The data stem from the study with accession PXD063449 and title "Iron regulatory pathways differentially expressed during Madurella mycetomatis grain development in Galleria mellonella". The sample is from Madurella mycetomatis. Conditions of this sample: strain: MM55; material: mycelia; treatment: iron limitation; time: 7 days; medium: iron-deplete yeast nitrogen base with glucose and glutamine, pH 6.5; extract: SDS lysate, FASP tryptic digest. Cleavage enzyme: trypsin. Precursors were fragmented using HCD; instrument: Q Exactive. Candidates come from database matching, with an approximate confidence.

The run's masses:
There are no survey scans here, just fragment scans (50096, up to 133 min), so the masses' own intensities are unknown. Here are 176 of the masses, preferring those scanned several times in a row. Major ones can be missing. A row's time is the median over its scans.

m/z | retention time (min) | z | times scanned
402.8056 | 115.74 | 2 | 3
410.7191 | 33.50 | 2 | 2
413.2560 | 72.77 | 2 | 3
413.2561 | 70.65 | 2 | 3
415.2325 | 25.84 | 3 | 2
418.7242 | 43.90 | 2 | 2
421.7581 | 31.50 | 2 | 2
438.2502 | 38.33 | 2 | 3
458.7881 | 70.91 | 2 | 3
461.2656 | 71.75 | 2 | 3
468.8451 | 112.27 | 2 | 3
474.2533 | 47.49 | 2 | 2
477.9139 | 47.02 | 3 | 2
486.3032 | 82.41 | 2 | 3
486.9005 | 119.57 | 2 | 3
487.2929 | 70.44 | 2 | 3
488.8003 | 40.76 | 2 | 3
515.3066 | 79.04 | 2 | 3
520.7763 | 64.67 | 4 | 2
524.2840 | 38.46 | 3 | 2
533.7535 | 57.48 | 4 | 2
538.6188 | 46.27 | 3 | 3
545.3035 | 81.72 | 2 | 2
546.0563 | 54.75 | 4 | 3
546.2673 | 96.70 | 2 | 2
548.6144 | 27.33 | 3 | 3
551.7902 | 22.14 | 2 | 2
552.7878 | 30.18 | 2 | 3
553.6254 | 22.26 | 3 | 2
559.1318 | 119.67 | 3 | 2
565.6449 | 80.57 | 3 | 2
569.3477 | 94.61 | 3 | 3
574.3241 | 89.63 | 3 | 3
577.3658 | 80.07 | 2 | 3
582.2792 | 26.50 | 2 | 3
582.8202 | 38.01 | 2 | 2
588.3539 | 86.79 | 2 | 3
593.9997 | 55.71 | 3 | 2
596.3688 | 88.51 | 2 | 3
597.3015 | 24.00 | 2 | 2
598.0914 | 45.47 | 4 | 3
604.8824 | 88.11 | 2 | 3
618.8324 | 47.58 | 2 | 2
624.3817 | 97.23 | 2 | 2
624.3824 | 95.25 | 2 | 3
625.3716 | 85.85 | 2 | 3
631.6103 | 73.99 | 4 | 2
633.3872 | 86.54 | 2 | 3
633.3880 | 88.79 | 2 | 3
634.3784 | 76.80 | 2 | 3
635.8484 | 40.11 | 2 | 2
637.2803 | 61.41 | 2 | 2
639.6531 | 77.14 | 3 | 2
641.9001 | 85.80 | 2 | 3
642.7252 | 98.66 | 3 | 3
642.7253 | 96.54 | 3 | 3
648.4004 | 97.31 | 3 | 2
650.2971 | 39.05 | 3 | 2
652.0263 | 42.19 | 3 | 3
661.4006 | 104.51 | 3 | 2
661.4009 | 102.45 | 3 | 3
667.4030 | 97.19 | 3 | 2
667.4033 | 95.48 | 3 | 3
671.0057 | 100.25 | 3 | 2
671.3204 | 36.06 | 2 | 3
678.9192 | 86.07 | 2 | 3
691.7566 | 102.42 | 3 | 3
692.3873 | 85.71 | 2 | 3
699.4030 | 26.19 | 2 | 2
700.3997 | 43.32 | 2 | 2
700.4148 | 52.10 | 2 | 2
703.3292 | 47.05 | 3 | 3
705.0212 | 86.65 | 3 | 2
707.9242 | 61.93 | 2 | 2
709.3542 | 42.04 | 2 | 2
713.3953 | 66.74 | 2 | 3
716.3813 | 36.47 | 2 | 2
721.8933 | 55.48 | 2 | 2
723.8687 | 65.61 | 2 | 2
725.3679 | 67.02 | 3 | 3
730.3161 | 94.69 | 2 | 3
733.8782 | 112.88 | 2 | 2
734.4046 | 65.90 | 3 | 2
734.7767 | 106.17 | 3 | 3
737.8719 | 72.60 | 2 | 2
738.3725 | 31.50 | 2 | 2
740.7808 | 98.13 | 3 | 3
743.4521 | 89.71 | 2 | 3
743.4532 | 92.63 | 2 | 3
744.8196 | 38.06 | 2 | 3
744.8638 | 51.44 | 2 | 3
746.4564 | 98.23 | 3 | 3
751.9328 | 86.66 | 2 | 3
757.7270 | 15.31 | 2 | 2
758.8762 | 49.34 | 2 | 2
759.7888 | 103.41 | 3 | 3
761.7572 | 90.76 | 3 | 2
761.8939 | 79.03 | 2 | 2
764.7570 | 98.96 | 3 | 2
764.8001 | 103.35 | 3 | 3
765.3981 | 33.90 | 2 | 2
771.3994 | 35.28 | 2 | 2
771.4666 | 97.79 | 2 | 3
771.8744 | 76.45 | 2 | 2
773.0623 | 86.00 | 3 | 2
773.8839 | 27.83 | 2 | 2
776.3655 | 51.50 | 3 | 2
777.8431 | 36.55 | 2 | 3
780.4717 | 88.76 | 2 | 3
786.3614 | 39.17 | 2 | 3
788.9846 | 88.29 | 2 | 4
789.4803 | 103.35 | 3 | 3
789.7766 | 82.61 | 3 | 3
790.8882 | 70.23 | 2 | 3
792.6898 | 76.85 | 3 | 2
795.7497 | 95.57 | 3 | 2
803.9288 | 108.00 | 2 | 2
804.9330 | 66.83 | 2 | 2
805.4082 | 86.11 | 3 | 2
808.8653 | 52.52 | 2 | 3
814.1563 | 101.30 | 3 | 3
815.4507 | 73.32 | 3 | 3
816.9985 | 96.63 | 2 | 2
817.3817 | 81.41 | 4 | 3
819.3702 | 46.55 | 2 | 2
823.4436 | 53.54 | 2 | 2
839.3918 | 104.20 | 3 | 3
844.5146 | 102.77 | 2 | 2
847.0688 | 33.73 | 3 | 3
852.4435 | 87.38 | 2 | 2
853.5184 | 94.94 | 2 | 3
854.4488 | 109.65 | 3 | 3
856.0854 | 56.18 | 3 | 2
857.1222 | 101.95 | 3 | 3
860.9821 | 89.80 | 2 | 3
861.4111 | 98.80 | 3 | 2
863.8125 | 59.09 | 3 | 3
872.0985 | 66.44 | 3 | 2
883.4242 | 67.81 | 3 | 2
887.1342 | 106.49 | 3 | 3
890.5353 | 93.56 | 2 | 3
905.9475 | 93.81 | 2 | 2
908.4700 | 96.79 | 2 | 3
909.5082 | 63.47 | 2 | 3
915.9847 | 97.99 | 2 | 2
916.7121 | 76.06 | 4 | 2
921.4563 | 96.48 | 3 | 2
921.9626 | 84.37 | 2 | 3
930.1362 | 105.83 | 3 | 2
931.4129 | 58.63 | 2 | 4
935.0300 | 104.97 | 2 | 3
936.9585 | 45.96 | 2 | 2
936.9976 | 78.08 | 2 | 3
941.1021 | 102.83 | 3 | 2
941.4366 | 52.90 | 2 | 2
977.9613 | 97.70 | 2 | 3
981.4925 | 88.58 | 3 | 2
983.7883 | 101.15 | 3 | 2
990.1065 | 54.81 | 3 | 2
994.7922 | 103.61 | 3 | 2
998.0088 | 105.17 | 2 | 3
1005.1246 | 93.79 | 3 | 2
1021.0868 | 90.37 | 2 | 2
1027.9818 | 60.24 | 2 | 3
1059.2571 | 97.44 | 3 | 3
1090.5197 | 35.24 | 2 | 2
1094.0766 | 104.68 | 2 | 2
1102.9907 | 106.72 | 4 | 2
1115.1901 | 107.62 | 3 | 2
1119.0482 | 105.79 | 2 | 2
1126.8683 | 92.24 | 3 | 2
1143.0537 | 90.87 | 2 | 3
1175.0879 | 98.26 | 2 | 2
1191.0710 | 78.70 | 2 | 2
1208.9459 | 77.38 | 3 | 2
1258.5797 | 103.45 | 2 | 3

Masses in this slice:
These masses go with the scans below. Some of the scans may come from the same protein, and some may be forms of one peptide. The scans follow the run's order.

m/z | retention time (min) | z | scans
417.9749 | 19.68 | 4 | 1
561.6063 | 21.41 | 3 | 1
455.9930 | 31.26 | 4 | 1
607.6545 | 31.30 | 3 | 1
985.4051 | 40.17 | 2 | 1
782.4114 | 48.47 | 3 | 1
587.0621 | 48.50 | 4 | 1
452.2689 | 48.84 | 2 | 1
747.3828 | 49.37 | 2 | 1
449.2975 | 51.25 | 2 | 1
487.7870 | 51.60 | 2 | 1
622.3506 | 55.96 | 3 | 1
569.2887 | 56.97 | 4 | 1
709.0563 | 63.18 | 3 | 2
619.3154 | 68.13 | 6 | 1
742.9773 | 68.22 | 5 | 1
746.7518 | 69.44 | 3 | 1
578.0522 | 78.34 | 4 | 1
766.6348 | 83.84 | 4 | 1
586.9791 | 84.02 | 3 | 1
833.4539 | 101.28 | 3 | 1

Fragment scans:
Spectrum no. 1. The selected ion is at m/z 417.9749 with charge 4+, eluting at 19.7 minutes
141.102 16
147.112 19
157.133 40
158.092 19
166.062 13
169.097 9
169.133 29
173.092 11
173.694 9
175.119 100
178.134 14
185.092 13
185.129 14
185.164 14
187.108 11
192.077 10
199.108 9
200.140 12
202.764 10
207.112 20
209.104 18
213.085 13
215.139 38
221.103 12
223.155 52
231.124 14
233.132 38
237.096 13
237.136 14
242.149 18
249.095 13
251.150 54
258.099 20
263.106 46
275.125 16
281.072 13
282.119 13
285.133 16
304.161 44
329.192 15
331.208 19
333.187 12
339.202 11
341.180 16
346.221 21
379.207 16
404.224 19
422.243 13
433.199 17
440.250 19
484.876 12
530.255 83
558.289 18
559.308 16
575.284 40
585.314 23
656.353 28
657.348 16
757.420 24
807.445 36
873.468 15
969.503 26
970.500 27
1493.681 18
Putative peptide: LALQHHPDKVPEER
Assignment confidence: 99%
Protein: DnaJ protein xdj1 (MMYC01_207777, A0A175VW78)
Peak labels:
141.102 16 ?
147.112 19 ?
157.133 40 a2
158.092 19 y1-NH3
166.062 13 ?
169.097 9 ?
169.133 29 ?
173.092 11 ?
173.694 9 ?
175.119 100 y1
178.134 14 ?
185.092 13 ?
185.129 14 b2
185.164 14 ?
187.108 11 ?
192.077 10 ?
199.108 9 ?
200.140 12 ?
202.764 10 ?
207.112 20 ?
209.104 18 ?
213.085 13 ?
215.139 38 ?
221.103 12 ?
223.155 52 ?
231.124 14 ?
233.132 38 ?
237.096 13 ?
237.136 14 ?
242.149 18 ?
249.095 13 ?
251.150 54 ?
258.099 20 ?
263.106 46 ?
275.125 16 ?
281.072 13 ?
282.119 13 ?
285.133 16 ?
304.161 44 y2
329.192 15 ?
331.208 19 ?
333.187 12 ?
339.202 11 ?
341.180 16 int(PDK)
346.221 21 ?
379.207 16 y6²⁺
404.224 19 ?
422.243 13 ?
433.199 17 y3
440.250 19 int(PDKV)
484.876 12 ?
530.255 83 y4
558.289 18 ?
559.308 16 ?
575.284 40 ?
585.314 23 ?
656.353 28 ?
657.348 16 ?
757.420 24 y6
807.445 36 ?
873.468 15 ?
969.503 26 y8
970.500 27 y8 13C
1493.681 18 ?

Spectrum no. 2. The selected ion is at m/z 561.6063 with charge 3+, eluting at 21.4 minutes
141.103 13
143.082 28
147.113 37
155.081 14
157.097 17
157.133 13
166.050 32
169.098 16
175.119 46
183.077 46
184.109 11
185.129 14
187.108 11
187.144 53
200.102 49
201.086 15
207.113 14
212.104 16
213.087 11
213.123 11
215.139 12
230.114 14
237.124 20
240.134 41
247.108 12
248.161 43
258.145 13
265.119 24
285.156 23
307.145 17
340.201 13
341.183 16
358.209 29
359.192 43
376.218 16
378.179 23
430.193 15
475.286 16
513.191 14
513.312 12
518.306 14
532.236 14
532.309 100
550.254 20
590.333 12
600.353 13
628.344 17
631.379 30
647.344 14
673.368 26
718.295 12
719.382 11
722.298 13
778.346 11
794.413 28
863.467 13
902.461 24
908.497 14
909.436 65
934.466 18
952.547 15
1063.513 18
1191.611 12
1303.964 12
Putative peptide: AQYEKEGDMVGVQTK
Assignment confidence: 99%
Protein: Mitochondrial fission 1 protein (MMYC01_200989, A0A175WEE6)
Peak labels:
141.103 13 ?
143.082 28 ?
147.113 37 y1
155.081 14 ?
157.097 17 ?
157.133 13 ?
166.050 32 ?
169.098 16 ?
175.119 46 ?
183.077 46 b2-NH3
184.109 11 ?
185.129 14 ?
187.108 11 ?
187.144 53 ?
200.102 49 b2
201.086 15 ?
207.113 14 ?
212.104 16 ?
213.087 11 ?
213.123 11 ?
215.139 12 ?
230.114 14 ?
237.124 20 ?
240.134 41 ?
247.108 12 ?
248.161 43 y2
258.145 13 y5-NH3²⁺
265.119 24 ?
285.156 23 int(GVQ)
307.145 17 ?
340.201 13 ?
341.183 16 ?
358.209 29 y3-H2O
359.192 43 y3-NH3
376.218 16 y3
378.179 23 ?
430.193 15 int(KEGD)
475.286 16 y4
513.191 14 ?
513.312 12 ?
518.306 14 ?
532.236 14 ?
532.309 100 y5
550.254 20 int(YEKE)
590.333 12 ?
600.353 13 ?
628.344 17 ?
631.379 30 y6
647.344 14 ?
673.368 26 ?
718.295 12 ?
719.382 11 ?
722.298 13 ?
778.346 11 ?
794.413 28 ?
863.467 13 ?
902.461 24 ?
908.497 14 ?
909.436 65 ?
934.466 18 y9
952.547 15 ?
1063.513 18 y10
1191.611 12 y11
1303.964 12 ?

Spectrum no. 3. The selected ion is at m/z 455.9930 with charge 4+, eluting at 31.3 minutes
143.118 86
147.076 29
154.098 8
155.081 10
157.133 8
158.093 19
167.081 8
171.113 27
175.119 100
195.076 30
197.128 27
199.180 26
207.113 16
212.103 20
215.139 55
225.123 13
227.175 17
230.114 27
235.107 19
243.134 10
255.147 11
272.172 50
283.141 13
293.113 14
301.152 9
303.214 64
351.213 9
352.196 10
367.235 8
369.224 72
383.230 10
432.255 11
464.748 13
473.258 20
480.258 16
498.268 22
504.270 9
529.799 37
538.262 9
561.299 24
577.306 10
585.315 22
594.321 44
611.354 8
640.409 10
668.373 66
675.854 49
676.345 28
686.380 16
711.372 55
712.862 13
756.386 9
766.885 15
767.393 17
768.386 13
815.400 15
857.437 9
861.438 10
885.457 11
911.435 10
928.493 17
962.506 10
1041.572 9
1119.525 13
Putative peptide: AVTQAYEILRDEEKR
Assignment confidence: 99%
Protein: DnaJ protein xdj1 (MMYC01_207777, A0A175VW78)
Peak labels:
143.118 86 a2
147.076 29 ?
154.098 8 ?
155.081 10 ?
157.133 8 ?
158.093 19 y1-NH3
167.081 8 ?
171.113 27 b2
175.119 100 y1
195.076 30 ?
197.128 27 ?
199.180 26 int(IL-CO)
207.113 16 int(AY-CO)
212.103 20 int(TQ-H2O)
215.139 55 int(EI-CO)
225.123 13 int(EI-H2O)
227.175 17 int(IL)
230.114 27 int(TQ)
235.107 19 int(AY)
243.134 10 int(EI)
255.147 11 ?
272.172 50 ?
283.141 13 int(TQA-H2O)
293.113 14 int(YE)
301.152 9 int(TQA)
303.214 64 y2
351.213 9 ?
352.196 10 ?
367.235 8 ?
369.224 72 ?
383.230 10 ?
432.255 11 y3
464.748 13 y7-NH3²⁺
473.258 20 y7²⁺
480.258 16 ?
498.268 22 ?
504.270 9 ?
529.799 37 y8²⁺
538.262 9 ?
561.299 24 y4
577.306 10 ?
585.315 22 y9-H2O²⁺
594.321 44 y9²⁺
611.354 8 ?
640.409 10 ?
668.373 66 ?
675.854 49 y10²⁺
676.345 28 ?
686.380 16 ?
711.372 55 y11²⁺
712.862 13 ?
756.386 9 ?
766.885 15 y12-NH3²⁺
767.393 17 y12-NH3²⁺ 13C
768.386 13 ?
815.400 15 y6-NH3
857.437 9 ?
861.438 10 ?
885.457 11 ?
911.435 10 ?
928.493 17 ?
962.506 10 ?
1041.572 9 y8-NH3
1119.525 13 ?

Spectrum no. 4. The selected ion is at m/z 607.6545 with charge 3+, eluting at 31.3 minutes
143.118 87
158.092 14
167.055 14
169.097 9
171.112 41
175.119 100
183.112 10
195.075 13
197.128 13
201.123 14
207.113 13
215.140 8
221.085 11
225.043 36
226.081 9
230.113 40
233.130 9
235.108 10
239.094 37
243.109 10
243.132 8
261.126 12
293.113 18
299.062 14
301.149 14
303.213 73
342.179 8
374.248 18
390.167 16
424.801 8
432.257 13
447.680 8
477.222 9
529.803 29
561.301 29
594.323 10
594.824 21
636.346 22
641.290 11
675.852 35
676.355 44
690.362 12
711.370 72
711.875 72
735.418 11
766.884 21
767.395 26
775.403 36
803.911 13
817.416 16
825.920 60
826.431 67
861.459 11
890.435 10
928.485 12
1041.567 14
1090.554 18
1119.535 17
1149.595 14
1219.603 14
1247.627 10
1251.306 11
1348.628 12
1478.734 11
Same neutral mass as scan 3, in a different charge state and at about the same time. Recurring here: that scan's y1, y2, y3, y4, y8²⁺, y9²⁺, y10²⁺ and y11²⁺.
Putative peptide: AVTQAYEILRDEEKR
Assignment confidence: 99%
Protein: DnaJ protein xdj1 (MMYC01_207777, A0A175VW78)
Peak labels:
143.118 87 a2
158.092 14 y1-NH3
167.055 14 ?
169.097 9 ?
171.112 41 b2
175.119 100 y1
183.112 10 int(VT-H2O)
195.075 13 ?
197.128 13 ?
201.123 14 int(VT)
207.113 13 int(AY-CO)
215.140 8 int(EI-CO)
221.085 11 ?
225.043 36 ?
226.081 9 ?
230.113 40 int(TQ)
233.130 9 ?
235.108 10 int(AY)
239.094 37 ?
243.109 10 ?
243.132 8 int(EI)
261.126 12 ?
293.113 18 int(YE)
299.062 14 ?
301.149 14 int(TQA)
303.213 73 y2
342.179 8 ?
374.248 18 ?
390.167 16 ?
424.801 8 ?
432.257 13 y3
447.680 8 ?
477.222 9 ?
529.803 29 y8²⁺
561.301 29 y4
594.323 10 y9²⁺
594.824 21 ?
636.346 22 ?
641.290 11 ?
675.852 35 y10²⁺
676.355 44 y10²⁺ 13C
690.362 12 ?
711.370 72 y11²⁺
711.875 72 y11²⁺ 13C
735.418 11 ?
766.884 21 y12-NH3²⁺
767.395 26 ?
775.403 36 y12²⁺
803.911 13 ?
817.416 16 y13-NH3²⁺
825.920 60 y13²⁺
826.431 67 ?
861.459 11 ?
890.435 10 ?
928.485 12 y7-NH3
1041.567 14 y8-NH3
1090.554 18 ?
1119.535 17 ?
1149.595 14 ?
1219.603 14 ?
1247.627 10 ?
1251.306 11 ?
1348.628 12 ?
1478.734 11 ?
Looks chimeric with: NQVAM(ox)NPTNTVFDAKR/3 at m/z 607.97, with b2 243.11, b3 342.18, y3 374.25, y5 636.35, y6 735.42

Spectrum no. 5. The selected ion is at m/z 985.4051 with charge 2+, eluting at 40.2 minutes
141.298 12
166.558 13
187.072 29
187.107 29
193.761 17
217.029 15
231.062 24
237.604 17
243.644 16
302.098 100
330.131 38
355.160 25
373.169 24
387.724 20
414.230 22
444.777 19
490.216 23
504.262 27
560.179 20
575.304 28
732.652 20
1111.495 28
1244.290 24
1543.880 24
Putative peptide: ADDVDDVEYEEDADIEK
Assignment confidence: 90%
Protein: DnaJ protein xdj1 (MMYC01_207777, A0A175VW78)
Peak labels:
141.298 12 ?
166.558 13 ?
187.072 29 b2
187.107 29 ?
193.761 17 ?
217.029 15 ?
231.062 24 ?
237.604 17 ?
243.644 16 ?
302.098 100 b3
330.131 38 int(DDV)
355.160 25 ?
373.169 24 ?
387.724 20 ?
414.230 22 ?
444.777 19 ?
490.216 23 ?
504.262 27 y4
560.179 20 ?
575.304 28 y5
732.652 20 ?
1111.495 28 y9
1244.290 24 ?
1543.880 24 ?

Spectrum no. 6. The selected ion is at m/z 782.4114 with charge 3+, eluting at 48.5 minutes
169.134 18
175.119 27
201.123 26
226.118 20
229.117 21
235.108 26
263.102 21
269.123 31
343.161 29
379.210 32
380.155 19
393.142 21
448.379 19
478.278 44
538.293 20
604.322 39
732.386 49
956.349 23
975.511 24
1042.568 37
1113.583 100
Putative peptide: KYNDLLLDKEPGNLQAMNLR
Assignment confidence: 90%
Protein: Mitochondrial fission 1 protein (MMYC01_200989, A0A175WEE6)
Peak labels:
169.134 18 ?
175.119 27 y1
201.123 26 ?
226.118 20 ?
229.117 21 ?
235.108 26 ?
263.102 21 ?
269.123 31 int(PGN)
343.161 29 int(NDL)
379.210 32 ?
380.155 19 ?
393.142 21 int(YND)
448.379 19 ?
478.278 44 ?
538.293 20 ?
604.322 39 y5
732.386 49 y6
956.349 23 ?
975.511 24 b8
1042.568 37 ?
1113.583 100 y10

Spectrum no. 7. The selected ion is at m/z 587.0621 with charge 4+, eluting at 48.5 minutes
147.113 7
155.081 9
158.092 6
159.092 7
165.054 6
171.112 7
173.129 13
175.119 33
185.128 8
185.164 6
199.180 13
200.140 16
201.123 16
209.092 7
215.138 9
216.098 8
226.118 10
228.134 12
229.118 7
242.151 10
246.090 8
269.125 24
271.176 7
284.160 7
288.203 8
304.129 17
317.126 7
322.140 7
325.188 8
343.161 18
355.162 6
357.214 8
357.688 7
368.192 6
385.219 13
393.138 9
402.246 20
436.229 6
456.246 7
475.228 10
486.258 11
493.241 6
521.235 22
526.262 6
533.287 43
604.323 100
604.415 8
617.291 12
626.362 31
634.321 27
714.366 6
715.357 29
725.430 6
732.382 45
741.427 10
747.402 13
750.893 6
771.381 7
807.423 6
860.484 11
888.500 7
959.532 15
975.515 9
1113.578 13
Same neutral mass as scan 6, in a different charge state and at about the same time. Recurring here: scan 6's b8, y1, y5, y6 and y10.
Putative peptide: KYNDLLLDKEPGNLQAMNLR
Assignment confidence: 99%
Protein: Mitochondrial fission 1 protein (MMYC01_200989, A0A175WEE6)
Peak labels:
147.113 7 ?
155.081 9 int(PG)
158.092 6 y1-NH3
159.092 7 ?
165.054 6 ?
171.112 7 ?
173.129 13 ?
175.119 33 y1
185.128 8 ?
185.164 6 ?
199.180 13 ?
200.140 16 int(NL-CO)
201.123 16 int(DL-CO)
209.092 7 ?
215.138 9 ?
216.098 8 ?
226.118 10 ?
228.134 12 int(NL)
229.118 7 int(DL)
242.151 10 int(LQ)
246.090 8 int(MN)
269.125 24 int(PGN)
271.176 7 y2-NH3
284.160 7 ?
288.203 8 y2
304.129 17 ?
317.126 7 int(AMN)
322.140 7 ?
325.188 8 ?
343.161 18 int(NDL)
355.162 6 ?
357.214 8 int(LDK)
357.688 7 ?
368.192 6 ?
385.219 13 y3-NH3
393.138 9 int(YND)
402.246 20 y3
436.229 6 ?
456.246 7 int(NDLL)
475.228 10 ?
486.258 11 int(LDKE)
493.241 6 a4
521.235 22 b4
526.262 6 ?
533.287 43 y4
604.323 100 y5
604.415 8 ?
617.291 12 b5-NH3
626.362 31 ?
634.321 27 b5
714.366 6 ?
715.357 29 y6-NH3
725.430 6 ?
732.382 45 y6
741.427 10 ?
747.402 13 b6
750.893 6 b13²⁺
771.381 7 ?
807.423 6 b14²⁺
860.484 11 b7
888.500 7 ?
959.532 15 ?
975.515 9 b8
1113.578 13 y10

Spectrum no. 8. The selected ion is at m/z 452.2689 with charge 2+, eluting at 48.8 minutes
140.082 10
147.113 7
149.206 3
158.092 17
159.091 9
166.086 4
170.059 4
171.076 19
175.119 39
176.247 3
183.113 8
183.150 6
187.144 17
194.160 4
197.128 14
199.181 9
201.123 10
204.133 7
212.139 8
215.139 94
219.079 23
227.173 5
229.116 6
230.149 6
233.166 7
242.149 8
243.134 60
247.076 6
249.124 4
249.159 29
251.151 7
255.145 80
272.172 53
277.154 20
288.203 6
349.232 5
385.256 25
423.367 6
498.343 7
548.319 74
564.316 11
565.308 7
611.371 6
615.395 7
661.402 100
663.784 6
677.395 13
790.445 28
Putative peptide: LELYIPR
Assignment confidence: 99%
Protein: DnaJ protein xdj1 (MMYC01_207777, A0A175VW78)
Peak labels:
140.082 10 ?
147.113 7 ?
149.206 3 ?
158.092 17 y1-NH3
159.091 9 ?
166.086 4 ?
170.059 4 ?
171.076 19 ?
175.119 39 y1
176.247 3 ?
183.113 8 ?
183.150 6 ?
187.144 17 ?
194.160 4 ?
197.128 14 ?
199.181 9 ?
201.123 10 ?
204.133 7 ?
212.139 8 ?
215.139 94 a2
219.079 23 ?
227.173 5 ?
229.116 6 ?
230.149 6 ?
233.166 7 ?
242.149 8 ?
243.134 60 b2
247.076 6 ?
249.124 4 ?
249.159 29 int(LY-CO)
251.151 7 ?
255.145 80 y2-NH3
272.172 53 y2
277.154 20 int(LY)
288.203 6 ?
349.232 5 ?
385.256 25 y3
423.367 6 ?
498.343 7 ?
548.319 74 y4
564.316 11 ?
565.308 7 ?
611.371 6 ?
615.395 7 ?
661.402 100 y5
663.784 6 ?
677.395 13 ?
790.445 28 y6

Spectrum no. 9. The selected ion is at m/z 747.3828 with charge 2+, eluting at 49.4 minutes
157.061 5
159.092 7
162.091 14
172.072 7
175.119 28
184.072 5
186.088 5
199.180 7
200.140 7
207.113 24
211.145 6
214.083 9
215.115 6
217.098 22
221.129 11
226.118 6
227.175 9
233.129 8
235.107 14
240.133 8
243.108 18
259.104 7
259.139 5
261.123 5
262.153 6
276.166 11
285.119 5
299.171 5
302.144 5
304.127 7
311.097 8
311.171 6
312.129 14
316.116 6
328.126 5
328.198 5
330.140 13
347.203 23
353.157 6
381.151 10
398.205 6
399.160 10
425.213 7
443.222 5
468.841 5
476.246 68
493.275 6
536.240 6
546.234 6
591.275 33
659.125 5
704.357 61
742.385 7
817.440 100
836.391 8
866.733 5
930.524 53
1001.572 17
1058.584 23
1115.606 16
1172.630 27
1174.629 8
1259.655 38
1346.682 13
Putative peptide: FSSGGGAILLDEATR
Assignment confidence: 99%
Protein: DUF2252 domain-containing protein (MMYC01_208660, A0A175VU96)
Peak labels:
157.061 5 ?
159.092 7 ?
162.091 14 ?
172.072 7 int(GGG)
175.119 28 y1
184.072 5 ?
186.088 5 int(GGA)
199.180 7 int(IL-CO)
200.140 7 ?
207.113 24 a2
211.145 6 ?
214.083 9 ?
215.115 6 ?
217.098 22 b2-H2O
221.129 11 ?
226.118 6 ?
227.175 9 int(IL)
233.129 8 ?
235.107 14 b2
240.133 8 ?
243.108 18 int(GGGA)
259.104 7 int(SGGG)
259.139 5 y2-NH3
261.123 5 ?
262.153 6 ?
276.166 11 y2
285.119 5 ?
299.171 5 int(GGAI)
302.144 5 ?
304.127 7 b3-H2O
311.097 8 ?
311.171 6 ?
312.129 14 ?
316.116 6 int(DEA)
328.126 5 ?
328.198 5 ?
330.140 13 ?
347.203 23 y3
353.157 6 ?
381.151 10 ?
398.205 6 ?
399.160 10 ?
425.213 7 ?
443.222 5 ?
468.841 5 ?
476.246 68 y4
493.275 6 ?
536.240 6 ?
546.234 6 b7-H2O
591.275 33 y5
659.125 5 ?
704.357 61 y6
742.385 7 ?
817.440 100 y7
836.391 8 ?
866.733 5 ?
930.524 53 y8
1001.572 17 ?
1058.584 23 y10
1115.606 16 y11
1172.630 27 y12
1174.629 8 ?
1259.655 38 y13
1346.682 13 y14

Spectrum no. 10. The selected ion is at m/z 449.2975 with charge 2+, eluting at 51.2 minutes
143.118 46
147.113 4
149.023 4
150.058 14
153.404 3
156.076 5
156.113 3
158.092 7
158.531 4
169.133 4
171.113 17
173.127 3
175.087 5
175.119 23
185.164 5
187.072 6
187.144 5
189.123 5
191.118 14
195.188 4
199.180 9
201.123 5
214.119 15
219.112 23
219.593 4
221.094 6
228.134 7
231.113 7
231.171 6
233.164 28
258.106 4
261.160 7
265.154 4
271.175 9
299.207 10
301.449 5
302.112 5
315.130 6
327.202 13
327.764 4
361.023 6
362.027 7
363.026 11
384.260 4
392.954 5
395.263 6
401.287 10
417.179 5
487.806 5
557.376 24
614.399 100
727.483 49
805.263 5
Putative peptide: GIIGGVLLR
Assignment confidence: 99%
Protein: Mitochondrial fission 1 protein (MMYC01_200989, A0A175WEE6)
Peak labels:
143.118 46 a2
147.113 4 ?
149.023 4 ?
150.058 14 ?
153.404 3 ?
156.076 5 ?
156.113 3 ?
158.092 7 y1-NH3
158.531 4 ?
169.133 4 ?
171.113 17 b2
173.127 3 ?
175.087 5 ?
175.119 23 y1
185.164 5 ?
187.072 6 ?
187.144 5 ?
189.123 5 ?
191.118 14 ?
195.188 4 ?
199.180 9 ?
201.123 5 ?
214.119 15 int(GGV)
219.112 23 ?
219.593 4 ?
221.094 6 ?
228.134 7 int(IGG)
231.113 7 ?
231.171 6 ?
233.164 28 ?
258.106 4 ?
261.160 7 ?
265.154 4 ?
271.175 9 y2-NH3
299.207 10 ?
301.449 5 ?
302.112 5 ?
315.130 6 ?
327.202 13 int(IGGV)
327.764 4 ?
361.023 6 ?
362.027 7 ?
363.026 11 ?
384.260 4 y3-NH3
392.954 5 ?
395.263 6 ?
401.287 10 y3
417.179 5 ?
487.806 5 ?
557.376 24 y5
614.399 100 y6
727.483 49 y7
805.263 5 ?

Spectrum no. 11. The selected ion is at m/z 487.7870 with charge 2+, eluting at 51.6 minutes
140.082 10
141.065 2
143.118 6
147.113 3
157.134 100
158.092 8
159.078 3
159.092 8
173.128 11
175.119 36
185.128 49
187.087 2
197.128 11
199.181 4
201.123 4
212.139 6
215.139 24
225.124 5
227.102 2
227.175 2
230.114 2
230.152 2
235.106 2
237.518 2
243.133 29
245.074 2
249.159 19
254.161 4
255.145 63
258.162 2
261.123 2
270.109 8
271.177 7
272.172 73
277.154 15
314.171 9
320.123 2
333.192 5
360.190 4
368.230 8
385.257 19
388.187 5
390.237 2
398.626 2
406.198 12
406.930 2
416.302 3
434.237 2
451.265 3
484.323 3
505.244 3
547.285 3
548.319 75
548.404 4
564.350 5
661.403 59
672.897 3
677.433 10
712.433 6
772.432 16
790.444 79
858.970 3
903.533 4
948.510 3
Against scan 8, the neutral mass is about 71.04 Da heavier. Recurring here: that scan's y1, y2, y3, y4, y5 and y6. Moved by the same mass: scan 8's b2 to 314.17 (b3 here).
Putative peptide: ALELYIPR
Assignment confidence: 99%
Protein: DnaJ protein xdj1 (MMYC01_207777, A0A175VW78)
Peak labels:
140.082 10 ?
141.065 2 ?
143.118 6 ?
147.113 3 ?
157.134 100 a2
158.092 8 y1-NH3
159.078 3 ?
159.092 8 ?
173.128 11 ?
175.119 36 y1
185.128 49 b2
187.087 2 ?
197.128 11 ?
199.181 4 ?
201.123 4 ?
212.139 6 ?
215.139 24 int(LE-CO)
225.124 5 int(LE-H2O)
227.102 2 ?
227.175 2 ?
230.114 2 ?
230.152 2 ?
235.106 2 ?
237.518 2 ?
243.133 29 int(LE)
245.074 2 ?
249.159 19 int(LY-CO)
254.161 4 y2-H2O
255.145 63 y2-NH3
258.162 2 ?
261.123 2 ?
270.109 8 ?
271.177 7 ?
272.172 73 y2
277.154 15 int(LY)
314.171 9 b3
320.123 2 ?
333.192 5 ?
360.190 4 ?
368.230 8 y3-NH3
385.257 19 y3
388.187 5 int(ELY-H2O)
390.237 2 int(LYI)
398.626 2 ?
406.198 12 int(ELY)
406.930 2 ?
416.302 3 ?
434.237 2 ?
451.265 3 ?
484.323 3 ?
505.244 3 ?
547.285 3 ?
548.319 75 y4
548.404 4 ?
564.350 5 ?
661.403 59 y5
672.897 3 ?
677.433 10 ?
712.433 6 ?
772.432 16 y6-H2O
790.444 79 y6
858.970 3 ?
903.533 4 y7
948.510 3 ?

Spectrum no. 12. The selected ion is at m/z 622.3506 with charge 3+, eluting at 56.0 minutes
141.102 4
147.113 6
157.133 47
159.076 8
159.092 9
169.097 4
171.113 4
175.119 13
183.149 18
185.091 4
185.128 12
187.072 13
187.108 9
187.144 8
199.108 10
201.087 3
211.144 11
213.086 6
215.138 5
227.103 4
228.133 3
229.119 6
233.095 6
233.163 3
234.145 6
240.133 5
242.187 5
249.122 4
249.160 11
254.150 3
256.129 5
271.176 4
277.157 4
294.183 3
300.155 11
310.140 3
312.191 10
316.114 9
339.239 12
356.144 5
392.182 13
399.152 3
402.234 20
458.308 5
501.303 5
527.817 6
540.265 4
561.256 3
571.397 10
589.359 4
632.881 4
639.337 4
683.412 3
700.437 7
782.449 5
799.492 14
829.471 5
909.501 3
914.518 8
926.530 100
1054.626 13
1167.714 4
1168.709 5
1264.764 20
Putative peptide: AIDAETPLKPEELAVLR
Assignment confidence: 99%
Protein: Mitochondrial fission 1 protein (MMYC01_200989, A0A175WEE6)
Peak labels:
141.102 4 ?
147.113 6 ?
157.133 47 a2
159.076 8 int(DA-CO)
159.092 9 ?
169.097 4 ?
171.113 4 int(AV)
175.119 13 y1
183.149 18 int(PL-CO)
185.091 4 ?
185.128 12 b2
187.072 13 int(DA)
187.108 9 ?
187.144 8 ?
199.108 10 int(TP)
201.087 3 int(AE)
211.144 11 int(PL)
213.086 6 ?
215.138 5 ?
227.103 4 int(PE)
228.133 3 ?
229.119 6 int(ID)
233.095 6 ?
233.163 3 ?
234.145 6 ?
240.133 5 ?
242.187 5 int(LK)
249.122 4 ?
249.160 11 ?
254.150 3 ?
256.129 5 ?
271.176 4 y2-NH3
277.157 4 ?
294.183 3 int(TPL-H2O)
300.155 11 b3
310.140 3 ?
312.191 10 int(TPL)
316.114 9 int(DAE)
339.239 12 int(PLK)
356.144 5 int(PEE)
392.182 13 ?
399.152 3 ?
402.234 20 ?
458.308 5 y4
501.303 5 ?
527.817 6 y9²⁺
540.265 4 int(PEELA)
561.256 3 ?
571.397 10 y5
589.359 4 ?
632.881 4 y11²⁺
639.337 4 int(PEELAV)
683.412 3 y12²⁺
700.437 7 y6
782.449 5 ?
799.492 14 ?
829.471 5 y7
909.501 3 y8-NH3
914.518 8 ?
926.530 100 y8
1054.626 13 y9
1167.714 4 y10
1168.709 5 y10 13C
1264.764 20 y11

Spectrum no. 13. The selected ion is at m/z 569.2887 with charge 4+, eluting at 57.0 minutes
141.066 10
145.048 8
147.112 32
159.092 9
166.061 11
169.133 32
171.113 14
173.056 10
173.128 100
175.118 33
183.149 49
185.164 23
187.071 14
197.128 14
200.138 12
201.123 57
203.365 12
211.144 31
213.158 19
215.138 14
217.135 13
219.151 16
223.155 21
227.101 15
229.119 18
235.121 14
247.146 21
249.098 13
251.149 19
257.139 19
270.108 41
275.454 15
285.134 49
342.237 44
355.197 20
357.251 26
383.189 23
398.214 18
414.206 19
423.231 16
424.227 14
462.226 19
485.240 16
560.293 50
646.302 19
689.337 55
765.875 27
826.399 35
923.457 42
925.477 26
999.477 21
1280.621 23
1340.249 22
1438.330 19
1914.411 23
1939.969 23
Putative peptide: TPGDLIFHLVEEPHEHFTR
Assignment confidence: 90%
Protein: DnaJ protein xdj1 (MMYC01_207777, A0A175VW78)
Peak labels:
141.066 10 ?
145.048 8 ?
147.112 32 ?
159.092 9 ?
166.061 11 ?
169.133 32 ?
171.113 14 a2
173.056 10 ?
173.128 100 ?
175.118 33 y1
183.149 49 ?
185.164 23 ?
187.071 14 ?
197.128 14 ?
200.138 12 ?
201.123 57 ?
203.365 12 ?
211.144 31 ?
213.158 19 ?
215.138 14 ?
217.135 13 ?
219.151 16 ?
223.155 21 ?
227.101 15 ?
229.119 18 ?
235.121 14 ?
247.146 21 ?
249.098 13 ?
251.149 19 ?
257.139 19 ?
270.108 41 int(PGD)
275.454 15 ?
285.134 49 ?
342.237 44 ?
355.197 20 ?
357.251 26 ?
383.189 23 ?
398.214 18 ?
414.206 19 ?
423.231 16 y3
424.227 14 ?
462.226 19 y7²⁺
485.240 16 ?
560.293 50 y4
646.302 19 ?
689.337 55 y5
765.875 27 y12²⁺
826.399 35 y6
923.457 42 y7
925.477 26 ?
999.477 21 ?
1280.621 23 y10
1340.249 22 ?
1438.330 19 ?
1914.411 23 ?
1939.969 23 ?

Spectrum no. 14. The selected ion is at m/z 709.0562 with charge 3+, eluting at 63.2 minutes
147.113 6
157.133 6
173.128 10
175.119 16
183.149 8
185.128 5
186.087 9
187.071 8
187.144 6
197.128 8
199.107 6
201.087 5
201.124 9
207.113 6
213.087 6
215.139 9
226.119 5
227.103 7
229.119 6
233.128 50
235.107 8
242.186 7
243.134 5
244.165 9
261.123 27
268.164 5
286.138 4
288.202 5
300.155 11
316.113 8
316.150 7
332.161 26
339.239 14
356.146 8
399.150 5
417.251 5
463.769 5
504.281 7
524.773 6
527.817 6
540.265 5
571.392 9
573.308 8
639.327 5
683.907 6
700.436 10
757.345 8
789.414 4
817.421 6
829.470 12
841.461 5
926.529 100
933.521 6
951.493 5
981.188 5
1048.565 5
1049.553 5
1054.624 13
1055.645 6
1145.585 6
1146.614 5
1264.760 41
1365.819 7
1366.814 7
Against scan 12, this peptide measures about 260.12 Da heavier. Recurring here: that scan's y1, y5, y6, y7, y8, y9, y9²⁺ and y11.
Putative peptide: PYAIDAETPLKPEELAVLR
Assignment confidence: 99%
Protein: Mitochondrial fission 1 protein (MMYC01_200989, A0A175WEE6)
Peak labels:
147.113 6 ?
157.133 6 int(AI-CO)
173.128 10 ?
175.119 16 y1
183.149 8 ?
185.128 5 int(AI)
186.087 9 ?
187.071 8 int(DA)
187.144 6 ?
197.128 8 ?
199.107 6 int(TP)
201.087 5 int(AE)
201.124 9 int(ID-CO)
207.113 6 int(YA-CO)
213.087 6 ?
215.139 9 int(EL-CO)
226.119 5 ?
227.103 7 int(PE)
229.119 6 int(ID)
233.128 50 a2
235.107 8 int(YA)
242.186 7 int(LK)
243.134 5 int(EL)
244.165 9 ?
261.123 27 b2
268.164 5 ?
286.138 4 ?
288.202 5 y2
300.155 11 int(AID)
316.113 8 int(DAE)
316.150 7 ?
332.161 26 b3
339.239 14 int(PLK)
356.146 8 int(PEE)
399.150 5 ?
417.251 5 ?
463.769 5 y8²⁺
504.281 7 ?
524.773 6 ?
527.817 6 y9²⁺
540.265 5 int(PEELA)
571.392 9 y5
573.308 8 ?
639.327 5 ?
683.907 6 ?
700.436 10 y6
757.345 8 ?
789.414 4 ?
817.421 6 ?
829.470 12 y7
841.461 5 ?
926.529 100 y8
933.521 6 ?
951.493 5 ?
981.188 5 ?
1048.565 5 ?
1049.553 5 ?
1054.624 13 y9
1055.645 6 ?
1145.585 6 ?
1146.614 5 ?
1264.760 41 y11
1365.819 7 y12
1366.814 7 y12 13C

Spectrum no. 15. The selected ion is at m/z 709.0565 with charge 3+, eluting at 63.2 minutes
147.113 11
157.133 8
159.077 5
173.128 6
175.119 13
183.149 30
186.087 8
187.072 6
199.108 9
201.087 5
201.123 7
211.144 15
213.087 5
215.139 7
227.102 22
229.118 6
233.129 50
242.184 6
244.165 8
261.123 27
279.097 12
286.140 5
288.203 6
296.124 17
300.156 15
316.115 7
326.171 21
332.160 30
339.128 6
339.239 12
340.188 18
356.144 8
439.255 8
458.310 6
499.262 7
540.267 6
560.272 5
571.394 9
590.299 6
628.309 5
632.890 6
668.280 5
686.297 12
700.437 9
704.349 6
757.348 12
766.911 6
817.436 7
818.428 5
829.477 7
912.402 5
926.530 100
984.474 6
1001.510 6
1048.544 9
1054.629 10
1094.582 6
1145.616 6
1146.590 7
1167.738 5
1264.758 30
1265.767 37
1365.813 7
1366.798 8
Same precursor as scan 14 and at about the same time. Recurring here: scan 14's y2, y5, y6, y7, y8, y9, y11 and y12.
Putative peptide: PYAIDAETPLKPEELAVLR
Assignment confidence: 99%
Protein: Mitochondrial fission 1 protein (MMYC01_200989, A0A175WEE6)
Peak labels:
147.113 11 ?
157.133 8 ?
159.077 5 int(DA-CO)
173.128 6 ?
175.119 13 y1
183.149 30 int(PL-CO)
186.087 8 ?
187.072 6 int(DA)
199.108 9 int(TP)
201.087 5 int(AE)
201.123 7 int(ID-CO)
211.144 15 int(PL)
213.087 5 ?
215.139 7 ?
227.102 22 int(PE)
229.118 6 int(ID)
233.129 50 a2
242.184 6 int(LK)
244.165 8 ?
261.123 27 b2
279.097 12 ?
286.140 5 ?
288.203 6 y2
296.124 17 ?
300.156 15 int(AID)
316.115 7 int(DAE)
326.171 21 ?
332.160 30 b3
339.128 6 ?
339.239 12 int(PLK)
340.188 18 ?
356.144 8 int(PEE)
439.255 8 ?
458.310 6 y4
499.262 7 ?
540.267 6 int(PEELA)
560.272 5 b5
571.394 9 y5
590.299 6 ?
628.309 5 ?
632.890 6 y11²⁺
668.280 5 ?
686.297 12 ?
700.437 9 y6
704.349 6 ?
757.348 12 ?
766.911 6 ?
817.436 7 ?
818.428 5 ?
829.477 7 y7
912.402 5 ?
926.530 100 y8
984.474 6 ?
1001.510 6 ?
1048.544 9 ?
1054.629 10 y9
1094.582 6 ?
1145.616 6 ?
1146.590 7 ?
1167.738 5 ?
1264.758 30 y11
1265.767 37 y11 13C
1365.813 7 y12
1366.798 8 ?

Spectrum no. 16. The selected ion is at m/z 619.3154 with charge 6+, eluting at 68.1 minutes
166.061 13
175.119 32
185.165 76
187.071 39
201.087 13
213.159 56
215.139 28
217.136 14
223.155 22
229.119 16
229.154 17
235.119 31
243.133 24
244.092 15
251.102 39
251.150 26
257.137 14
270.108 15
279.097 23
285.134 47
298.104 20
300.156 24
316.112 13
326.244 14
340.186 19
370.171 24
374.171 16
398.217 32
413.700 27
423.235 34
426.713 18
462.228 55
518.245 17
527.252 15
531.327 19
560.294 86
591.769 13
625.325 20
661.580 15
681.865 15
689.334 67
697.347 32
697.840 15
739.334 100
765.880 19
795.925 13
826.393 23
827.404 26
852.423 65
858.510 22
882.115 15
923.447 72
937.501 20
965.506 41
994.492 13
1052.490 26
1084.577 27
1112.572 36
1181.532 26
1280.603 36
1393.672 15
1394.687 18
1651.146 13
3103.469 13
Putative peptide: IVLEGEADQLPDRTPGDLIFHLVEEPHEHFTR selected as M+1
Assignment confidence: 85%
Protein: DnaJ protein xdj1 (MMYC01_207777, A0A175VW78)
Peak labels:
166.061 13 ?
175.119 32 y1
185.165 76 a2
187.071 39 int(EG)
201.087 13 int(EA)
213.159 56 b2
215.139 28 int(LE-CO)
217.136 14 ?
223.155 22 int(HL-CO)
229.119 16 int(DL)
229.154 17 ?
235.119 31 int(PH)
243.133 24 int(LE)
244.092 15 int(DQ)
251.102 39 ?
251.150 26 int(HL)
257.137 14 int(FH-CO)
270.108 15 int(PGD)
279.097 23 ?
285.134 47 int(FH)
298.104 20 int(EGE-H2O)
300.156 24 int(LEG)
316.112 13 int(EGE)
326.244 14 b3
340.186 19 ?
370.171 24 ?
374.171 16 ?
398.217 32 int(IFH)
413.700 27 y6²⁺
423.235 34 y3
426.713 18 ?
462.228 55 y7²⁺
518.245 17 ?
527.252 15 ?
531.327 19 ?
560.294 86 y4
591.769 13 ?
625.325 20 ?
661.580 15 ?
681.865 15 ?
689.334 67 y5
697.347 32 y11²⁺
697.840 15 ?
739.334 100 ?
765.880 19 y12²⁺
795.925 13 ?
826.393 23 y6
827.404 26 ?
852.423 65 ?
858.510 22 ?
882.115 15 ?
923.447 72 y7
937.501 20 ?
965.506 41 ?
994.492 13 ?
1052.490 26 y8
1084.577 27 ?
1112.572 36 ?
1181.532 26 y9
1280.603 36 y10
1393.672 15 y11
1394.687 18 y11 13C
1651.146 13 ?
3103.469 13 ?

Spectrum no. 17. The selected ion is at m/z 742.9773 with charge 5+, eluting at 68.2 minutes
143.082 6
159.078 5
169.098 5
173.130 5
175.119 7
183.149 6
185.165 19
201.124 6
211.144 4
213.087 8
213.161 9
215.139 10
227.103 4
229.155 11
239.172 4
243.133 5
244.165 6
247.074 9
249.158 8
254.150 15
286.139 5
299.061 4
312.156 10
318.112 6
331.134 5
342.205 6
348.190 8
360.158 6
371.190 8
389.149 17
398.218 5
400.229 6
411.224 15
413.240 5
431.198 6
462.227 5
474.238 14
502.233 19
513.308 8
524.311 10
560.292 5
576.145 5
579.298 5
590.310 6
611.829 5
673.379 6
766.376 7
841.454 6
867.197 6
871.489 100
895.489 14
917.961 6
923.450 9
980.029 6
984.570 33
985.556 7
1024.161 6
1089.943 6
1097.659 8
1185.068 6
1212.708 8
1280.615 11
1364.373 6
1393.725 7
Putative peptide: IVLEGEADQLPDRTPGDLIFHLVEEPHEHFTR selected as M+1
Assignment confidence: 60%
Protein: DnaJ protein xdj1 (MMYC01_207777, A0A175VW78), if the peptide is right
Peak labels:
143.082 6 ?
159.078 5 ?
169.098 5 ?
173.130 5 ?
175.119 7 y1
183.149 6 ?
185.165 19 a2
201.124 6 ?
211.144 4 ?
213.087 8 ?
213.161 9 b2
215.139 10 ?
227.103 4 ?
229.155 11 ?
239.172 4 ?
243.133 5 ?
244.165 6 ?
247.074 9 ?
249.158 8 ?
254.150 15 ?
286.139 5 ?
299.061 4 ?
312.156 10 ?
318.112 6 ?
331.134 5 ?
342.205 6 ?
348.190 8 ?
360.158 6 ?
371.190 8 ?
389.149 17 ?
398.218 5 ?
400.229 6 ?
411.224 15 ?
413.240 5 ?
431.198 6 ?
462.227 5 y7²⁺
474.238 14 ?
502.233 19 ?
513.308 8 ?
524.311 10 ?
560.292 5 y4
576.145 5 ?
579.298 5 ?
590.310 6 ?
611.829 5 ?
673.379 6 ?
766.376 7 ?
841.454 6 ?
867.197 6 ?
871.489 100 ?
895.489 14 ?
917.961 6 ?
923.450 9 y7
980.029 6 ?
984.570 33 ?
985.556 7 ?
1024.161 6 ?
1089.943 6 ?
1097.659 8 ?
1185.068 6 ?
1212.708 8 ?
1280.615 11 b12
1364.373 6 ?
1393.725 7 ?

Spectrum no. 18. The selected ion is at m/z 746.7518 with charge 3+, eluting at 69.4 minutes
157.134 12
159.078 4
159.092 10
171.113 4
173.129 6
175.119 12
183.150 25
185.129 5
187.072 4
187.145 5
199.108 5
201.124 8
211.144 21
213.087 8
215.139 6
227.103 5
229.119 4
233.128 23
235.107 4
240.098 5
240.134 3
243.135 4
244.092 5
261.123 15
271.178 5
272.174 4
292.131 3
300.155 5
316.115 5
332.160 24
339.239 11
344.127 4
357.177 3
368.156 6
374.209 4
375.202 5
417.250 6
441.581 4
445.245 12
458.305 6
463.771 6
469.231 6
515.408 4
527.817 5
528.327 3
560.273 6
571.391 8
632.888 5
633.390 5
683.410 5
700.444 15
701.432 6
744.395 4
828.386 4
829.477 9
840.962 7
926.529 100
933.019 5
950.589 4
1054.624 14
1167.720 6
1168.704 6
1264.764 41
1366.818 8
Against scan 15, this peptide measures about 113.09 Da heavier. Recurring here: scan 15's y4, y5, y6, y7, y8, y9, y11 and y11²⁺. Shifted by that mass: that scan's b2 to 374.21 (b3 here), b3 to 445.25 (b4 here).
Putative peptide: LPYAIDAETPLKPEELAVLR
Assignment confidence: 99%
Protein: Mitochondrial fission 1 protein (MMYC01_200989, A0A175WEE6)
Peak labels:
157.134 12 int(AI-CO)
159.078 4 int(DA-CO)
159.092 10 ?
171.113 4 int(AV)
173.129 6 ?
175.119 12 y1
183.150 25 a2
185.129 5 int(AI)
187.072 4 int(DA)
187.145 5 ?
199.108 5 int(TP)
201.124 8 int(ID-CO)
211.144 21 b2
213.087 8 ?
215.139 6 int(EL-CO)
227.103 5 int(PE)
229.119 4 int(ID)
233.128 23 int(PY-CO)
235.107 4 int(YA)
240.098 5 ?
240.134 3 ?
243.135 4 int(EL)
244.092 5 ?
261.123 15 int(PY)
271.178 5 y2-NH3
272.174 4 ?
292.131 3 ?
300.155 5 int(AID)
316.115 5 int(DAE)
332.160 24 int(PYA)
339.239 11 int(PLK)
344.127 4 ?
357.177 3 ?
368.156 6 ?
374.209 4 b3
375.202 5 ?
417.250 6 a4
441.581 4 ?
445.245 12 b4
458.305 6 y4
463.771 6 y8²⁺
469.231 6 int(PEEL)
515.408 4 ?
527.817 5 y9²⁺
528.327 3 ?
560.273 6 int(PYAID)
571.391 8 y5
632.888 5 y11²⁺
633.390 5 y11²⁺ 13C
683.410 5 y12²⁺
700.444 15 y6
701.432 6 ?
744.395 4 b7
828.386 4 ?
829.477 9 y7
840.962 7 y15²⁺
926.529 100 y8
933.019 5 y17²⁺
950.589 4 ?
1054.624 14 y9
1167.720 6 y10
1168.704 6 ?
1264.764 41 y11
1366.818 8 ?

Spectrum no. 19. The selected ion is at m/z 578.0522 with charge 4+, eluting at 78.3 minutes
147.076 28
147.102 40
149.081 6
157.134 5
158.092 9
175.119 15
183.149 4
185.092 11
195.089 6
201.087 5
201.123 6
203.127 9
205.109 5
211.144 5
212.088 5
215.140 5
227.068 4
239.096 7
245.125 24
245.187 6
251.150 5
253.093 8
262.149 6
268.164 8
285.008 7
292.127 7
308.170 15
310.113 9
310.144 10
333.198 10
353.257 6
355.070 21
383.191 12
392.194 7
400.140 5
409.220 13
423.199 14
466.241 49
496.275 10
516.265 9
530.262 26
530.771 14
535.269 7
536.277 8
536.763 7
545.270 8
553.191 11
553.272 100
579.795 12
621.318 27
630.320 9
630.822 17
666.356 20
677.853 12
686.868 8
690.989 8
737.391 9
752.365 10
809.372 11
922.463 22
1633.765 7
Putative peptide: IGHDLSADLHVTLAEALSGFSR
Assignment confidence: 99%
Protein: DnaJ protein xdj1 (MMYC01_207777, A0A175VW78)
Peak labels:
147.076 28 ?
147.102 40 ?
149.081 6 ?
157.134 5 ?
158.092 9 y1-NH3
175.119 15 y1
183.149 4 ?
185.092 11 ?
195.089 6 int(GH)
201.087 5 int(AE)
201.123 6 int(LS)
203.127 9 ?
205.109 5 ?
211.144 5 ?
212.088 5 ?
215.140 5 int(TL)
227.068 4 ?
239.096 7 ?
245.125 24 y2-NH3
245.187 6 ?
251.150 5 int(LH)
253.093 8 int(HD)
262.149 6 y2
268.164 8 ?
285.008 7 ?
292.127 7 int(SGF)
308.170 15 b3
310.113 9 int(GHD)
310.144 10 ?
333.198 10 ?
353.257 6 ?
355.070 21 ?
383.191 12 ?
392.194 7 y3-NH3
400.140 5 ?
409.220 13 y3
423.199 14 b4
466.241 49 y4
496.275 10 ?
516.265 9 ?
530.262 26 b10²⁺
530.771 14 ?
535.269 7 y5-H2O
536.277 8 b5
536.763 7 ?
545.270 8 ?
553.191 11 ?
553.272 100 y5
579.795 12 b11²⁺
621.318 27 b12-H2O²⁺
630.320 9 b12²⁺
630.822 17 ?
666.356 20 y6
677.853 12 b13-H2O²⁺
686.868 8 b13²⁺
690.989 8 ?
737.391 9 y7
752.365 10 ?
809.372 11 b8
922.463 22 b9
1633.765 7 ?

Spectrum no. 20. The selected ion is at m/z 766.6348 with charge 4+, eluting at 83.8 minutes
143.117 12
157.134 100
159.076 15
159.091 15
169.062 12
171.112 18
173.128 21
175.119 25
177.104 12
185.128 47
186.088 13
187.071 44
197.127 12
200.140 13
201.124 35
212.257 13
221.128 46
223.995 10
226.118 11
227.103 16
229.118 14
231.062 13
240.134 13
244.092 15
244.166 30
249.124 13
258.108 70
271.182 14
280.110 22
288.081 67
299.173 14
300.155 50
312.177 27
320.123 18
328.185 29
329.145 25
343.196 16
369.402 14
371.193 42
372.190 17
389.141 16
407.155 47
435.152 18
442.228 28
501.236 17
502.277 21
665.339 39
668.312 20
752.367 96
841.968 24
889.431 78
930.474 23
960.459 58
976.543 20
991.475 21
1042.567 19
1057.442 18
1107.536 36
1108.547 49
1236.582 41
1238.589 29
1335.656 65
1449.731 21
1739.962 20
Putative peptide: AIDAAIAGDKEGFENLLVEFAHSYGAQAR
Assignment confidence: 90%
Protein: DUF2252 domain-containing protein (MMYC01_208660, A0A175VU96)
Peak labels:
143.117 12 ?
157.134 100 a2
159.076 15 ?
159.091 15 ?
169.062 12 ?
171.112 18 ?
173.128 21 ?
175.119 25 y1
177.104 12 ?
185.128 47 b2
186.088 13 ?
187.071 44 ?
197.127 12 ?
200.140 13 ?
201.124 35 ?
212.257 13 ?
221.128 46 ?
223.995 10 ?
226.118 11 ?
227.103 16 ?
229.118 14 ?
231.062 13 ?
240.134 13 ?
244.092 15 int(AGD)
244.166 30 ?
249.124 13 ?
258.108 70 int(DAA)
271.182 14 ?
280.110 22 ?
288.081 67 ?
299.173 14 ?
300.155 50 b3
312.177 27 ?
320.123 18 ?
328.185 29 ?
329.145 25 ?
343.196 16 a4
369.402 14 ?
371.193 42 b4
372.190 17 int(AGDK)
389.141 16 ?
407.155 47 ?
435.152 18 ?
442.228 28 b5
501.236 17 ?
502.277 21 y5
665.339 39 y6
668.312 20 ?
752.367 96 y7
841.968 24 ?
889.431 78 y8
930.474 23 ?
960.459 58 y9
976.543 20 ?
991.475 21 ?
1042.567 19 ?
1057.442 18 ?
1107.536 36 y10
1108.547 49 y10 13C
1236.582 41 y11
1238.589 29 ?
1335.656 65 y12
1449.731 21 ?
1739.962 20 ?

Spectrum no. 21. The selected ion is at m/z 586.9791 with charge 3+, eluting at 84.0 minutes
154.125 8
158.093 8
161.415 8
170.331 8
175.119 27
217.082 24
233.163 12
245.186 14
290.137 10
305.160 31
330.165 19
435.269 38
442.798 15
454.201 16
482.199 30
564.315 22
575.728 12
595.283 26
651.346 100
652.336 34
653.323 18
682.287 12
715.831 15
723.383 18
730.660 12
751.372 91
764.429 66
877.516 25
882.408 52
Putative peptide: TDQHLGVMLLSEIFR
Assignment confidence: 99%
Protein: Mitochondrial fission 1 protein (MMYC01_200989, A0A175WEE6)
Peak labels:
154.125 8 ?
158.093 8 y1-NH3
161.415 8 ?
170.331 8 ?
175.119 27 y1
217.082 24 b2
233.163 12 ?
245.186 14 ?
290.137 10 ?
305.160 31 y2-NH3
330.165 19 int(LSE)
435.269 38 y3
442.798 15 ?
454.201 16 a4
482.199 30 b4
564.315 22 y4
575.728 12 ?
595.283 26 b5
651.346 100 y5
652.336 34 ?
653.323 18 ?
682.287 12 ?
715.831 15 ?
723.383 18 a7
730.660 12 ?
751.372 91 b7
764.429 66 y6
877.516 25 y7
882.408 52 b8

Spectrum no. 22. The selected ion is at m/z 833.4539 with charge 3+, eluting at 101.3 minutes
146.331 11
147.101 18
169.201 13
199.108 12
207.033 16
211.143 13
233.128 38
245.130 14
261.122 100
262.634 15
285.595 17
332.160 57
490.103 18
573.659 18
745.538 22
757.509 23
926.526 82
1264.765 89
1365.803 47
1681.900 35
Against scan 15, the neutral mass is about 373.19 Da heavier. Recurring here: scan 15's y8, y11 and y12.
Putative peptide: (ac)-AFLPYAIDAETPLKPEELAVLR
Assignment confidence: 60%
Protein: Mitochondrial fission 1 protein (MMYC01_200989, A0A175WEE6), if the peptide is right
Peak labels:
146.331 11 ?
147.101 18 ?
169.201 13 ?
199.108 12 int(TP)
207.033 16 ?
211.143 13 int(LP)
233.128 38 a2
245.130 14 ?
261.122 100 b2
262.634 15 ?
285.595 17 ?
332.160 57 int(PYA)
490.103 18 ?
573.659 18 ?
745.538 22 ?
757.509 23 ?
926.526 82 y8
1264.765 89 y11
1365.803 47 y12
1681.900 35 ?

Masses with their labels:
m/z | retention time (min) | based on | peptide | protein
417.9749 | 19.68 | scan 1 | LALQHHPDKVPEER | DnaJ protein xdj1 (A0A175VW78)
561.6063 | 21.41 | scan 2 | AQYEKEGDMVGVQTK | Mitochondrial fission 1 protein (A0A175WEE6)
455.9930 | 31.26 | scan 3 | AVTQAYEILRDEEKR | DnaJ protein xdj1 (A0A175VW78)
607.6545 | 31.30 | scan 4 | AVTQAYEILRDEEKR | DnaJ protein xdj1 (A0A175VW78)
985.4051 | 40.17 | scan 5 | ADDVDDVEYEEDADIEK | DnaJ protein xdj1 (A0A175VW78)
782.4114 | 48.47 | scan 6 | KYNDLLLDKEPGNLQAMNLR | Mitochondrial fission 1 protein (A0A175WEE6)
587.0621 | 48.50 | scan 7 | KYNDLLLDKEPGNLQAMNLR | Mitochondrial fission 1 protein (A0A175WEE6)
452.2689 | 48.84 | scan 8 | LELYIPR | DnaJ protein xdj1 (A0A175VW78)
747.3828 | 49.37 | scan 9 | FSSGGGAILLDEATR | DUF2252 domain-containing protein (A0A175VU96)
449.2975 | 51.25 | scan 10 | GIIGGVLLR | Mitochondrial fission 1 protein (A0A175WEE6)
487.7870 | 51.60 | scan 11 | ALELYIPR | DnaJ protein xdj1 (A0A175VW78)
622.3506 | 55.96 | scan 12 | AIDAETPLKPEELAVLR | Mitochondrial fission 1 protein (A0A175WEE6)
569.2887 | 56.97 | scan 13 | TPGDLIFHLVEEPHEHFTR | DnaJ protein xdj1 (A0A175VW78)
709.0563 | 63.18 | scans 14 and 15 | PYAIDAETPLKPEELAVLR | Mitochondrial fission 1 protein (A0A175WEE6)
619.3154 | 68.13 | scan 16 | IVLEGEADQLPDRTPGDLIFHLVEEPHEHFTR selected as M+1 | DnaJ protein xdj1 (A0A175VW78)
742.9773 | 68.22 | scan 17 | IVLEGEADQLPDRTPGDLIFHLVEEPHEHFTR selected as M+1 (uncertain) | DnaJ protein xdj1 (A0A175VW78), if the peptide is right
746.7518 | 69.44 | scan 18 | LPYAIDAETPLKPEELAVLR | Mitochondrial fission 1 protein (A0A175WEE6)
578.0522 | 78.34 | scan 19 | IGHDLSADLHVTLAEALSGFSR | DnaJ protein xdj1 (A0A175VW78)
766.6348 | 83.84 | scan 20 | AIDAAIAGDKEGFENLLVEFAHSYGAQAR | DUF2252 domain-containing protein (A0A175VU96)
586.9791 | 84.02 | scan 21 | TDQHLGVMLLSEIFR | Mitochondrial fission 1 protein (A0A175WEE6)
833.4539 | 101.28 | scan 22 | (ac)-AFLPYAIDAETPLKPEELAVLR (uncertain) | Mitochondrial fission 1 protein (A0A175WEE6), if the peptide is right

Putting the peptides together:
- Scans 1, 3, 4, 5, 8, 11, 13, 16 and 19: 8 peptides of DnaJ protein xdj1 (MMYC01_207777, A0A175VW78). These scans cover residues 37-50, 60-74, 231-238, 246-299 and 380-396 of its 425 residues. Scan 17 may belong here too.
- Scans 2, 6, 7, 10, 12, 14, 15, 18 and 21: 7 peptides of Mitochondrial fission 1 protein (MMYC01_200989, A0A175WEE6). These scans cover residues 4-38, 52-66, 94-113 and 139-147 of its 153 residues. Scan 22 may belong here too.
- Scans 9 and 20: 2 peptides of DUF2252 domain-containing protein (MMYC01_208660, A0A175VU96). These scans cover residues 203-217 and 393-421 of its 439 residues.